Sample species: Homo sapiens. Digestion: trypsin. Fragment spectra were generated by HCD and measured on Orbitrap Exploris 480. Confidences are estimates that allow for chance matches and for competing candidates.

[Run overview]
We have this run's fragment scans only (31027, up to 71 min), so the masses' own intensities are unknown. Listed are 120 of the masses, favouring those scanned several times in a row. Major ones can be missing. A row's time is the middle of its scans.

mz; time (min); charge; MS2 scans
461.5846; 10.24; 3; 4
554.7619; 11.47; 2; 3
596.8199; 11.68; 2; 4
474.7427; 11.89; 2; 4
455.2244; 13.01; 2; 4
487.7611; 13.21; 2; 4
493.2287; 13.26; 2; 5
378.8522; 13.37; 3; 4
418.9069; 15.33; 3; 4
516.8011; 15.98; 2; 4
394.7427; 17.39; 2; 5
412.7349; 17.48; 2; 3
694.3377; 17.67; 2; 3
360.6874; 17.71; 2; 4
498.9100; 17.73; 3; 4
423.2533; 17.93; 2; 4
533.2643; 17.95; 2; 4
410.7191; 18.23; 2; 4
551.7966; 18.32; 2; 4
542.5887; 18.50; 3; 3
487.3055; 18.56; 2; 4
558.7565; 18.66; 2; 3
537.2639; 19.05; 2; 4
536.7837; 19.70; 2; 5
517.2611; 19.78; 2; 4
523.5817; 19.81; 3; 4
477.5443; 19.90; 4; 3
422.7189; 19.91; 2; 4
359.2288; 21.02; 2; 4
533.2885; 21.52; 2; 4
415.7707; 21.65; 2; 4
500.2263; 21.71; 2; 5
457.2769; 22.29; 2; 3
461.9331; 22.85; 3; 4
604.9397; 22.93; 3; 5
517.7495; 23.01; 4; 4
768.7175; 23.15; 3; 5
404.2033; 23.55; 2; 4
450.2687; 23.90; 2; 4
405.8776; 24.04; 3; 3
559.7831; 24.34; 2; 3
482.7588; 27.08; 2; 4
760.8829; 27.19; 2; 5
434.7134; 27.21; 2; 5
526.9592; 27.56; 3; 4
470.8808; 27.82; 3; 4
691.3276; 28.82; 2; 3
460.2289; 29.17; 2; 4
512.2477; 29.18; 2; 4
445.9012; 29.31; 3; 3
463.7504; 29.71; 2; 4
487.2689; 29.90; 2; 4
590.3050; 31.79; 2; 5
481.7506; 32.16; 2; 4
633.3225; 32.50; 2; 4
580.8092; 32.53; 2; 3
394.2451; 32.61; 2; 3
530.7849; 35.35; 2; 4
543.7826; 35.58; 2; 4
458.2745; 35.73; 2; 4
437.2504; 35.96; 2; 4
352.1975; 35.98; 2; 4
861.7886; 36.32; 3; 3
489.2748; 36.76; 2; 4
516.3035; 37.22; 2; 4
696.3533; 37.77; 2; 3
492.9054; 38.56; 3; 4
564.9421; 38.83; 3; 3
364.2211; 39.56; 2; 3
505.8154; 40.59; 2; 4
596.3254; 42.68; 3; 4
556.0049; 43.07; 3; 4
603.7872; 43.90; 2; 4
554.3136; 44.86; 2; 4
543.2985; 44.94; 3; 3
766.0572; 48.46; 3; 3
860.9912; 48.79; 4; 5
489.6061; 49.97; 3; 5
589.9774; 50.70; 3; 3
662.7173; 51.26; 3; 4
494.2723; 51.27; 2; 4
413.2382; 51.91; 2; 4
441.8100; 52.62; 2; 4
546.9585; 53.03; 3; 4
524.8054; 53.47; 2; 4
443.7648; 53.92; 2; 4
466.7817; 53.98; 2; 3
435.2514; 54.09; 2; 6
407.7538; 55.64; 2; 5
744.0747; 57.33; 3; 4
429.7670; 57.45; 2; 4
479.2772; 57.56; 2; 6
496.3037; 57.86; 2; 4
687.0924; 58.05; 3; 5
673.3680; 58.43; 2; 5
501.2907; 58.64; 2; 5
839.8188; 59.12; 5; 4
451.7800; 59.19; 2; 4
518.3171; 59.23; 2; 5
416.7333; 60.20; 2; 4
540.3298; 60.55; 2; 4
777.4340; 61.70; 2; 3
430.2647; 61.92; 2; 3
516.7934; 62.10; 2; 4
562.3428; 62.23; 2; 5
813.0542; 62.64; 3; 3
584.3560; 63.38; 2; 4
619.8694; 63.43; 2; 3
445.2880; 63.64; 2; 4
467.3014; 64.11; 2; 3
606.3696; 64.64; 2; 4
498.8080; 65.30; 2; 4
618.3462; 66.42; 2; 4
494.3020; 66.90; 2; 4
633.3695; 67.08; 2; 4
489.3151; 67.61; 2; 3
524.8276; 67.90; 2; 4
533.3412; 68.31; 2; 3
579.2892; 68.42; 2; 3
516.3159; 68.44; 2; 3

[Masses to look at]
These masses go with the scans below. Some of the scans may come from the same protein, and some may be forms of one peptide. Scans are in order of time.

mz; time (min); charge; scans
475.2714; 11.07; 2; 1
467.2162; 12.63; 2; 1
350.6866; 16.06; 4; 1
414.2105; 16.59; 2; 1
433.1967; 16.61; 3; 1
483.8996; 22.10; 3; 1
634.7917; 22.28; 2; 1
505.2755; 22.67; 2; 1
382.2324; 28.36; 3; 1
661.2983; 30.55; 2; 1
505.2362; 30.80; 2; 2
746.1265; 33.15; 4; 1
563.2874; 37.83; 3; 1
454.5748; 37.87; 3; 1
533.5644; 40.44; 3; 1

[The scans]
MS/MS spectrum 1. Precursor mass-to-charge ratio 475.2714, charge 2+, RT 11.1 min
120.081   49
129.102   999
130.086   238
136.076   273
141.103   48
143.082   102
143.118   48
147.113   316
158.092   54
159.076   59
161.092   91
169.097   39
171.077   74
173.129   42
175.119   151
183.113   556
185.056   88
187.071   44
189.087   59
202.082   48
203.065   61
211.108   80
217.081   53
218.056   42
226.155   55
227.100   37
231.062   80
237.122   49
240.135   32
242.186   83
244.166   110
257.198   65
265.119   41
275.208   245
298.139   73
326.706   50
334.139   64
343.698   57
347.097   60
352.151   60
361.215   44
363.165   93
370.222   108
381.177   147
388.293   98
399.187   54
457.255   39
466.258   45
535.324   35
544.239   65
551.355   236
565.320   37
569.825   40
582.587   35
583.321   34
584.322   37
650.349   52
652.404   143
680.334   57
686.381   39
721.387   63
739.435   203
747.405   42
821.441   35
What each peak is: y1 = 147.113, y2 = 275.208, y3 = 388.293, y4 = 551.355, y5 = 652.404, y5++ = 326.706, y6 = 739.435, y6++ = 370.222, b2 = 211.108, b3 = 298.139, b4 = 399.187, y1-H2O = 129.102, y1-NH3 = 130.086, y2-H2O = 257.198, y6-H2O++ = 361.215, b4-H2O = 381.177, b5-H2O = 544.239, a2 = 183.113, precursor-H2O++ = 466.258, int(ST-CO) = 161.092, int(ST-H2O) = 171.077, int(ST) = 189.087, int(TY-CO) = 237.122, int(IK) = 242.186, int(TY) = 265.119, int(STY-H2O) = 334.139, int(STY) = 352.151, imm Y = 136.076
First choice: [Glu->pyro-Glu]-EVSTYIKK
ID confidence: 75%

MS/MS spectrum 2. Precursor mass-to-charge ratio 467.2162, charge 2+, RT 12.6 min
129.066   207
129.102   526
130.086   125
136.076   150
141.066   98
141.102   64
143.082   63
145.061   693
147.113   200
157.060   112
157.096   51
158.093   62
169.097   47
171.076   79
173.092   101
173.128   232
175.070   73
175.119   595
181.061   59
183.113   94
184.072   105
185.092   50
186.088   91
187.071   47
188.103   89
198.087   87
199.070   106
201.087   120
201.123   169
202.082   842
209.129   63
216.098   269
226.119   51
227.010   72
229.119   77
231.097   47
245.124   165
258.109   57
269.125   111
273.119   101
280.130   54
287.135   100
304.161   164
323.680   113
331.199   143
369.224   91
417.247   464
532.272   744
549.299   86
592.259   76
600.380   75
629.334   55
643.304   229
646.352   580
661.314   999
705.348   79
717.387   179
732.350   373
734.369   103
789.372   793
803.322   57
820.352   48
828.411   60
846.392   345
What each peak is: y1 = 175.119, y2 = 304.161, y3 = 417.247, y4 = 532.272, y5 = 661.314, y6 = 732.350, y7 = 789.372, y8 = 846.392, b2 = 145.061, b3 = 202.082, b4 = 273.119, y1-NH3 = 158.093, y2-NH3 = 287.135, y5-H2O = 643.304, b3-H2O = 184.072, a4 = 245.124, int(GA) = 129.066, int(AE-CO) = 173.092, int(GGA) = 186.088, int(AE) = 201.087, int(DL-CO) = 201.123, int(DL) = 229.119, int(GAE) = 258.109
First choice: SGGAEDLER
ID confidence: 99%

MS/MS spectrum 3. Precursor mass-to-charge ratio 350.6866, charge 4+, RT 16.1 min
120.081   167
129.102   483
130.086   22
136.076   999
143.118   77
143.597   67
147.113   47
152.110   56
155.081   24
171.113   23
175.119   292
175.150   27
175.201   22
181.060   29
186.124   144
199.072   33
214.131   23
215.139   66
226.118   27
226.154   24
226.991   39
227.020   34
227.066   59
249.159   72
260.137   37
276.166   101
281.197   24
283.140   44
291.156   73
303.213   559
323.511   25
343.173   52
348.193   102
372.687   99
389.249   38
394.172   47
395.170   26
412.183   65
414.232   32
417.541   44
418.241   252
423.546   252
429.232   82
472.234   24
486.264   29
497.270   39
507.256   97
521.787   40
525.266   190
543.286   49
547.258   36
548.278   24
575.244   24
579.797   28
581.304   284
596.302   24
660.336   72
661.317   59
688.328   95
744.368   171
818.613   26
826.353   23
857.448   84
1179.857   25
What each peak is: y1 = 175.119, y2 = 303.213, y2++ = 152.110, y3 = 418.241, y4 = 581.304, y4++ = 291.156, y5 = 744.368, y5++ = 372.687, y6 = 857.448, y6++ = 429.232, y8++ = 521.787, y8+++ = 348.193, y2-NH3++ = 143.597, b5-H2O = 525.266, a2 = 215.139, int(GK) = 186.124, int(DGKL) = 414.232, imm Y = 136.076
First choice: IEDGKLYYDKR
ID confidence: 99%

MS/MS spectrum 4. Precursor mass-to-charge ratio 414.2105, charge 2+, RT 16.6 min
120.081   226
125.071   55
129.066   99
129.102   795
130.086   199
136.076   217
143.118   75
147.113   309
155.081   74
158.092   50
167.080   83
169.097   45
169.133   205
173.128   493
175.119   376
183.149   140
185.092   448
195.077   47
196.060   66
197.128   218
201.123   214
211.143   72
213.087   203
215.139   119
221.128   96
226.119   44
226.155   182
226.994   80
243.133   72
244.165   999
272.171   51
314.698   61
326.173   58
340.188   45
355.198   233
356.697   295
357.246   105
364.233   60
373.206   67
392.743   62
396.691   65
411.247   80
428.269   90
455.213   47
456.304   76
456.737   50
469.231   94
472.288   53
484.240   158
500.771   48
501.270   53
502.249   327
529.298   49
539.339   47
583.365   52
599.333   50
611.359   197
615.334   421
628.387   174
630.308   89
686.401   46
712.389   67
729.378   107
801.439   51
What each peak is: y1 = 147.113, y2 = 244.165, y3 = 373.206, y4 = 502.249, y5 = 615.334, y6 = 712.389, y6++ = 356.697, b2 = 213.087, b3 = 326.173, b4 = 455.213, y1-H2O = 129.102, y1-NH3 = 130.086, y2-H2O = 226.155, y3-H2O = 355.198, y4-H2O = 484.240, b2-H2O = 195.077, a2 = 185.092, int(PLE) = 340.188, int(PLEE) = 469.231
First choice: DPLEEPK
ID confidence: 99%

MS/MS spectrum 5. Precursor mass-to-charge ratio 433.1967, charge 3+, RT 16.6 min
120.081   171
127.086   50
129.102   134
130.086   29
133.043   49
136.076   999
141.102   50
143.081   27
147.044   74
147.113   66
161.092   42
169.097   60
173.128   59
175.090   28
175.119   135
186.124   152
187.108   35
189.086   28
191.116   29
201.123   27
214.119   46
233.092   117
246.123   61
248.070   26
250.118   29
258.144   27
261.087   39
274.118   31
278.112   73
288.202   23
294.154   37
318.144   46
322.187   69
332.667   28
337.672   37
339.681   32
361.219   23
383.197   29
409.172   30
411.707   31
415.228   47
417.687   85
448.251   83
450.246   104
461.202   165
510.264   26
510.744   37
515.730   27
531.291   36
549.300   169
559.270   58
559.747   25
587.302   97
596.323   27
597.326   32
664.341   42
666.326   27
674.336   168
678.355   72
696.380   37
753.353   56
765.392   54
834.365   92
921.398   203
What each peak is: y1 = 175.119, y2 = 322.187, y3 = 450.246, y4 = 587.302, y4++ = 294.154, y5 = 674.336, y5++ = 337.672, y6 = 834.365, y6++ = 417.687, y7 = 921.398, y7++ = 461.202, b2 = 278.112, y6-NH3++ = 409.172, b2-NH3 = 261.087, a2 = 250.118, int(VS-H2O) = 169.097, int(NV-CO) = 186.124, int(VS) = 187.108, int(NV) = 214.119, int(SC[Carbamidomethyl]) = 248.070, imm F = 120.081, imm C(cam) = 133.043, imm Y = 136.076
First choice: YNVSC[Carbamidomethyl]SHQFR
ID confidence: 99%

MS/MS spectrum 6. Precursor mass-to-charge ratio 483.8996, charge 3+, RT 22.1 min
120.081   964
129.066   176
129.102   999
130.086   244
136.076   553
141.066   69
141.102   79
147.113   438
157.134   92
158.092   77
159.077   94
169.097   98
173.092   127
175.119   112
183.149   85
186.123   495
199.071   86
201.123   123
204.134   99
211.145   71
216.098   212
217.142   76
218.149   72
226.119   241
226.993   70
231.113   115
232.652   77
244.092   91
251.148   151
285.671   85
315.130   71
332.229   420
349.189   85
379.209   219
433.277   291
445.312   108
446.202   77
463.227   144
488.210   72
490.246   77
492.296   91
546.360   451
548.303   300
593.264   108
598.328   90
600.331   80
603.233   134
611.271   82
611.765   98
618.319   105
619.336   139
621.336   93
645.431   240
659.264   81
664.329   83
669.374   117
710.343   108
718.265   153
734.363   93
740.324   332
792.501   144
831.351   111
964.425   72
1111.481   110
What each peak is: y1 = 147.113, y3 = 332.229, y4 = 433.277, y4++ = 217.142, y5 = 548.303, y6 = 619.336, y7 = 734.363, y9 = 964.425, y10 = 1111.481, y12+++ = 446.202, b2 = 211.145, b7 = 831.351, y1-H2O = 129.102, y1-NH3 = 130.086, y11-H2O++ = 611.271, y11-NH3++ = 611.765, a2 = 183.149, int(PQFD) = 488.210, int(PQFDDD) = 718.265, imm F = 120.081
First choice: LPQFDDDADTGKK
ID confidence: 99%

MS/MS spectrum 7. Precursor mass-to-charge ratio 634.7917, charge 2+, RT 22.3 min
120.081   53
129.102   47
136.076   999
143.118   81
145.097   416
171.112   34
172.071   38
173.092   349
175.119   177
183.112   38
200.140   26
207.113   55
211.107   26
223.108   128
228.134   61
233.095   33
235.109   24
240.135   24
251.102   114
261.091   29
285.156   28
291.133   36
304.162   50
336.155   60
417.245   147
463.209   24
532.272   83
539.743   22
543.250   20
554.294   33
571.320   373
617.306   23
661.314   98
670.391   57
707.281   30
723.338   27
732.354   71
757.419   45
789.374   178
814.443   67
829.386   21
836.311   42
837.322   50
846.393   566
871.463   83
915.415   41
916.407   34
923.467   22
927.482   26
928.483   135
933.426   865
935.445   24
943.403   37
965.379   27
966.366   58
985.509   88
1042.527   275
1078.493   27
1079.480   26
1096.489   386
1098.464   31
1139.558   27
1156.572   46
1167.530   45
Relative to scan 2, this peptide measures about 335.15 Da heavier. The peaks in common include scan 2's y1, y2, y3, y4, y5, y6, y7 and y8.
What each peak is: y1 = 175.119, y2 = 304.162, y3 = 417.245, y4 = 532.272, y5 = 661.314, y6 = 732.354, y7 = 789.374, y8 = 846.393, y9 = 933.426, y10 = 1096.489, y11 = 1167.530, b2 = 173.092, b3 = 336.155, y9-H2O = 915.415, y9-NH3 = 916.407, y10-H2O++ = 539.743, a2 = 145.097, int(AY-CO) = 207.113, int(YS-CO) = 223.108, int(AY) = 235.109, int(YS) = 251.102, imm Y = 136.076
First choice: TAYSGGAEDLER
ID confidence: 99%

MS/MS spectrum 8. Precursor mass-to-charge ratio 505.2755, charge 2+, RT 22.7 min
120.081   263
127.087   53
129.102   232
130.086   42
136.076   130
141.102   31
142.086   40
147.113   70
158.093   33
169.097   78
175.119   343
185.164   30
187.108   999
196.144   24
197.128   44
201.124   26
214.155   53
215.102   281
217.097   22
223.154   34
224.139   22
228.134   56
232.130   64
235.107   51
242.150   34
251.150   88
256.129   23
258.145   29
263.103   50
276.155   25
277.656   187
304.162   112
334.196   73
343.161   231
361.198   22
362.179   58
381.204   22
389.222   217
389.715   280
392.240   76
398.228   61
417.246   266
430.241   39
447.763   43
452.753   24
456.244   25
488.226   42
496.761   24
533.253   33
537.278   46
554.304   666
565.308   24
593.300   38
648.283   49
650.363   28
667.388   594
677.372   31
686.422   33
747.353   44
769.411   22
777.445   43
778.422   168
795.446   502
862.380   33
What each peak is: y1 = 175.119, y2 = 304.162, y3 = 417.246, y4 = 554.304, y4++ = 277.656, y5 = 667.388, y5++ = 334.196, y6 = 795.446, y6++ = 398.228, y7++ = 447.763, b2 = 215.102, b3 = 343.161, b4 = 456.244, b5 = 593.300, y1-NH3 = 158.093, y4-NH3 = 537.278, y5-NH3 = 650.363, y6-NH3 = 778.422, y6-H2O++ = 389.222, y6-NH3++ = 389.715, a2 = 187.108, a5 = 565.308, precursor-NH3++ = 496.761, int(QL-CO) = 214.155, int(LH-CO) = 223.154, int(VQ) = 228.134, int(QL) = 242.150, int(LH) = 251.150
First choice: DVQLHLER
ID confidence: 99%

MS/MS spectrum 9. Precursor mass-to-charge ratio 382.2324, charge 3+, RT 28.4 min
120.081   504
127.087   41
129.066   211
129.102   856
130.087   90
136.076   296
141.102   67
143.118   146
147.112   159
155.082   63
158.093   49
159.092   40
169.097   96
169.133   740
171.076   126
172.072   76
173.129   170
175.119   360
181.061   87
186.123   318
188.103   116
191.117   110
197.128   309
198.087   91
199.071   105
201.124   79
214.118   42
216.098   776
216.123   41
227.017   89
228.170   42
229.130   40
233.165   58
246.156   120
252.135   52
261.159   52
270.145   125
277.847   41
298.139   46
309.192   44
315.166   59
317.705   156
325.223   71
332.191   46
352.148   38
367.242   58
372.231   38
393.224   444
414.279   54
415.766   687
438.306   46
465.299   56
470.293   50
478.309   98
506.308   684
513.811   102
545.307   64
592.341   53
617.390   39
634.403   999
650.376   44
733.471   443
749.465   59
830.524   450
What each peak is: y1 = 175.119, y2 = 246.156, y3 = 393.224, y4 = 506.308, y5 = 634.403, y5++ = 317.705, y6 = 733.471, y6++ = 367.242, y7 = 830.524, y7++ = 415.766, y8++ = 465.299, b2 = 216.098, b3 = 315.166, y1-NH3 = 158.093, y2-NH3 = 229.130, y5-NH3++ = 309.192, y9-NH3++ = 513.811, b2-H2O = 198.087, b2-NH3 = 199.071, b3-NH3 = 298.139, a2 = 188.103, int(VP-CO) = 169.133, int(NV-CO) = 186.123, int(VP) = 197.128, int(NV) = 214.118, int(VK) = 228.170, int(LF-CO) = 233.165, int(LF) = 261.159, int(PVK) = 325.223, int(PVKL) = 438.306, imm F = 120.081
First choice: TNVPVKLFAR
ID confidence: 99%

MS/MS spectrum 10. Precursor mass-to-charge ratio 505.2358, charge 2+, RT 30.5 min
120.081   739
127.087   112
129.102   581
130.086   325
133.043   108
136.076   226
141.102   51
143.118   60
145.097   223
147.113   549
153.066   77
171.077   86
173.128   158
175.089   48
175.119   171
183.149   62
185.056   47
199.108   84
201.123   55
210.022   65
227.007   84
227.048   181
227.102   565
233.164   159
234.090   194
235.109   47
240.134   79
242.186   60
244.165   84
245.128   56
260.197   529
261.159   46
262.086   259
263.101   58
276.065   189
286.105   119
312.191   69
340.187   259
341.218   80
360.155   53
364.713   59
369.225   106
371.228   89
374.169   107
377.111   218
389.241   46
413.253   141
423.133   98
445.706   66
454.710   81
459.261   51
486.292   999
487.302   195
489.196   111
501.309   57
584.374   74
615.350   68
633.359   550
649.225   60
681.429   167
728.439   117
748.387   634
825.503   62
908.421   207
What each peak is: no ion series assigned
First choice: no confident match

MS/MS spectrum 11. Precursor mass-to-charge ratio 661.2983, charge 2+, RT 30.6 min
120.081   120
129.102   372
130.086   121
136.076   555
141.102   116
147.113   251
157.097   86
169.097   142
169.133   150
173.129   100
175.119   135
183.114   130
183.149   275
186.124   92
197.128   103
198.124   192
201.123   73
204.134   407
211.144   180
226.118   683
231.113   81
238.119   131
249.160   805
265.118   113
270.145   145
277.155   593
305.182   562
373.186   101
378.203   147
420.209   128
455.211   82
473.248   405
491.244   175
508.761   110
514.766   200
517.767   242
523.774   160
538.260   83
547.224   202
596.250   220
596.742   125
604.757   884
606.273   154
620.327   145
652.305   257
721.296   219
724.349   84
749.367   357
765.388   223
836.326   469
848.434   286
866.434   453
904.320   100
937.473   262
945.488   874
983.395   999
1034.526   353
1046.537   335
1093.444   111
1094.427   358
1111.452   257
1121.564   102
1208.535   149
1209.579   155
Against scan 6, the neutral mass is about 128.09 Da lighter. Shared peaks include that scan's b2 and y1. Moved by the same mass: that scan's y3 to 204.134 (y2 here), y4 to 305.182 (y3 here), y5 to 420.209 (y4 here), y6 to 491.244 (y5 here), y7 to 606.273 (y6 here).
What each peak is: y1 = 147.113, y2 = 204.134, y3 = 305.182, y4 = 420.209, y5 = 491.244, y6 = 606.273, y7 = 721.296, y8 = 836.326, y9 = 983.395, y10 = 1111.452, y11++ = 604.757, b2 = 211.144, y1-H2O = 129.102, y1-NH3 = 130.086, y2-H2O = 186.124, y10-H2O = 1093.444, y10-NH3 = 1094.427, y10-H2O++ = 547.224, a2 = 183.149, int(PQF) = 373.186, imm F = 120.081
First choice: LPQFDDDADTGK
ID confidence: 99%

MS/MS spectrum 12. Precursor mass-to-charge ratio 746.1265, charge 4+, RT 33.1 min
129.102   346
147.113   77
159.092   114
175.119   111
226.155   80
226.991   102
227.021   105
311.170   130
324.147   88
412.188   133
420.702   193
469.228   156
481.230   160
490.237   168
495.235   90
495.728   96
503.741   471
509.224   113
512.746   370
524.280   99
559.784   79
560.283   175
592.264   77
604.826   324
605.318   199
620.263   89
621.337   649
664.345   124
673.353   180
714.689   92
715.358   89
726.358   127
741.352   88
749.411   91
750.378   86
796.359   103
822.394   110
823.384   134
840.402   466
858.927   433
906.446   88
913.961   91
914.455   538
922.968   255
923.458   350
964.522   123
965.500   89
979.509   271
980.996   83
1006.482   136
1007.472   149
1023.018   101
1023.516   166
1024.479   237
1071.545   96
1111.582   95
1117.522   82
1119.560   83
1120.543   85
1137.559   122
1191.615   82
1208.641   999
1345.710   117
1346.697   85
What each peak is: y1 = 175.119, y4 = 524.280, y5 = 621.337, y5++ = 311.170, y8 = 964.522, y9 = 1111.582, y10 = 1208.641, y10++ = 604.826, y11 = 1345.710, y11++ = 673.353, y14++ = 858.927, y15++ = 922.968, y16++ = 979.509, y17++ = 1023.018, y18++ = 1071.545, y18+++ = 714.689, b2 = 226.155, b6 = 726.358, b7 = 840.402, b7++ = 420.702, b8++ = 469.228, b9 = 1024.479, b9++ = 512.746, b10 = 1137.559, y10-NH3 = 1191.615, y11-H2O++ = 664.345, y15-H2O++ = 913.961, y15-NH3++ = 914.455, b7-H2O = 822.394, b7-NH3 = 823.384, b7-NH3++ = 412.188, b9-H2O = 1006.482, b9-NH3 = 1007.472, b9-H2O++ = 503.741, b10-H2O = 1119.560, b10-NH3 = 1120.543, b10-H2O++ = 560.283, int(WH) = 324.147, int(GQWH) = 509.224, imm W = 159.092, y17++ isotope = 1023.516
First choice: KPFHTDNPSIQGQWHPFTNKPTTFR
ID confidence: 99%

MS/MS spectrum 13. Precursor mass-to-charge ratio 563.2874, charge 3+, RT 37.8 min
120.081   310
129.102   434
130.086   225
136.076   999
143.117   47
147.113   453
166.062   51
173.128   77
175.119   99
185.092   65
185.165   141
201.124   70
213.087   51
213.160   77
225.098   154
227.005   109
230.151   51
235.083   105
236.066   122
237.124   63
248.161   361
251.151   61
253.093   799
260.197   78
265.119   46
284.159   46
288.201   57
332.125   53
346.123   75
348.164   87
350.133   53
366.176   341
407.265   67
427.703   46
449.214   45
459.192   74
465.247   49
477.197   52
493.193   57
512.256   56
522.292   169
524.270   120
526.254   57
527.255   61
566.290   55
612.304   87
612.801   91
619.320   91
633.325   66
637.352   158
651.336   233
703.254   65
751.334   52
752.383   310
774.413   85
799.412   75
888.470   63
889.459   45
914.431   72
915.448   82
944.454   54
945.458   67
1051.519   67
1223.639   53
What each peak is: y1 = 147.113, y2 = 248.161, y4 = 524.270, y5 = 637.352, y6 = 774.413, y8 = 1051.519, y10++ = 612.304, b2 = 253.093, b3 = 366.176, b4 = 465.247, b5 = 566.290, b8 = 914.431, b9++ = 526.254, y1-H2O = 129.102, y1-NH3 = 130.086, y2-H2O = 230.151, b2-H2O = 235.083, b3-H2O = 348.164, b6-H2O = 619.320, b8-NH3++ = 449.214, a2 = 225.098, int(VT-CO) = 173.128, int(LV-CO) = 185.165, int(VT) = 201.124, int(LV) = 213.160, int(HL) = 251.151, imm F = 120.081, imm Y = 136.076, y10++ isotope = 612.801
First choice: DHLVTAYNHLFETK
ID confidence: 99%

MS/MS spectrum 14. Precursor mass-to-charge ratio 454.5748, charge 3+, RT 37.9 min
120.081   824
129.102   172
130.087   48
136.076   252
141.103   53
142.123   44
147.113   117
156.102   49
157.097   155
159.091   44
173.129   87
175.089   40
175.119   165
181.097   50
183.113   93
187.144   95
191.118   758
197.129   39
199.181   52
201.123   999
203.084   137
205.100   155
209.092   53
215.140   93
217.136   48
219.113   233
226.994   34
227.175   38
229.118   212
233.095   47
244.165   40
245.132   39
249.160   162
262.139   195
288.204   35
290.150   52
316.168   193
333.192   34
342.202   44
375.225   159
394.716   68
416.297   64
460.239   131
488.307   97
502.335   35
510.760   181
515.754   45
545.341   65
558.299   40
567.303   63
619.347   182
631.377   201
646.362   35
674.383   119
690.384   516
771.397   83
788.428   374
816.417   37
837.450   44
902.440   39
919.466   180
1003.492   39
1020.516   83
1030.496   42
What each peak is: y1 = 175.119, y3 = 416.297, y4 = 545.341, y5 = 674.383, y6 = 788.428, y6++ = 394.716, y7 = 919.466, y7++ = 460.239, y8 = 1020.516, y8++ = 510.760, y9++ = 567.303, b2 = 229.118, b3 = 342.202, y6-NH3 = 771.397, y7-NH3 = 902.440, y8-NH3 = 1003.492, y9-H2O++ = 558.299, a2 = 201.123
First choice: DLLTMNEELKR
ID confidence: 99%
Probable co-eluting peptide: AFAMIIDK, 2+, precursor 454.75. Ions: y1 = 147.113, b2 = 219.113, y2 = 262.139, b3 = 290.150, y3 = 375.225, y4 = 488.307, y5 = 619.347, y6 = 690.384, y7 = 837.450

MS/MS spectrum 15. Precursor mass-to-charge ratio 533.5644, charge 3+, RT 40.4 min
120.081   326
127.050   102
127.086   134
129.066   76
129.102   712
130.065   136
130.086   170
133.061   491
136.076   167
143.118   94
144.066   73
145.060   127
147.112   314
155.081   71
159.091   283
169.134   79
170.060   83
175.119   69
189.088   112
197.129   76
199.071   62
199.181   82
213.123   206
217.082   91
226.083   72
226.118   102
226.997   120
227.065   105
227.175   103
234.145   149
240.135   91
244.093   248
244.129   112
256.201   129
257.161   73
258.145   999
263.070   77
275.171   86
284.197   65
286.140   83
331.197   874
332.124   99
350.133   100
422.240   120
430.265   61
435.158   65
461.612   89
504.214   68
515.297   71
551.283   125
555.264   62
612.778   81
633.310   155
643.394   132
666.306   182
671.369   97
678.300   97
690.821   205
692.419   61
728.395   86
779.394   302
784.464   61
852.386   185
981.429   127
What each peak is: y1 = 147.112, y2 = 275.171, y3 = 422.240, y4 = 551.283, y5 = 666.306, y6 = 852.386, y7 = 981.429, y8++ = 555.264, y9++ = 612.778, y10++ = 678.300, b2 = 244.093, y1-H2O = 129.102, y1-NH3 = 130.086, y2-H2O = 257.161, y2-NH3 = 258.145, b2-H2O = 226.083, b2-NH3 = 227.065, int(MDKE) = 504.214, imm F = 120.081, imm W = 159.091
First choice: DQMDKEWDEFQK
ID confidence: 99%

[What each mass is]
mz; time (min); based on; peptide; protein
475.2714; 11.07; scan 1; [Glu->pyro-Glu]-EVSTYIKK (uncertain); EEF1A1 (or a close relative), if the peptide is right
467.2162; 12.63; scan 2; SGGAEDLER; RBMX2
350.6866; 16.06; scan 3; IEDGKLYYDKR; SUDS3
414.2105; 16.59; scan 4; DPLEEPK; USP42
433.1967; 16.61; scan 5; YNVSC[Carbamidomethyl]SHQFR; PHC1
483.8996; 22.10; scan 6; LPQFDDDADTGKK; ZNHIT1
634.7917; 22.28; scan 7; TAYSGGAEDLER; RBMX2
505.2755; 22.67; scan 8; DVQLHLER; TAF12
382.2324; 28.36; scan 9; TNVPVKLFAR; RALY
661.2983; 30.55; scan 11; LPQFDDDADTGK; ZNHIT1
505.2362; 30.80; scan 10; no label; -
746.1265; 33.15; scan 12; KPFHTDNPSIQGQWHPFTNKPTTFR; MRPL43
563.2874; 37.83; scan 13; DHLVTAYNHLFETK; FKBP3
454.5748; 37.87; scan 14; DLLTMNEELKR; TAF13
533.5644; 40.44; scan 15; DQMDKEWDEFQK; ZNF830

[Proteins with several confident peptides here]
- Scans 2 and 7: 2 peptides of RNA-binding motif protein, X-linked 2 (RBMX2, Q9Y388). These scans cover residues 229-240 of its 322 residues.
- Scans 6 and 11: 2 peptides of Zinc finger HIT domain-containing protein 1 (ZNHIT1, O43257). These scans cover residues 55-67 of its 154 residues.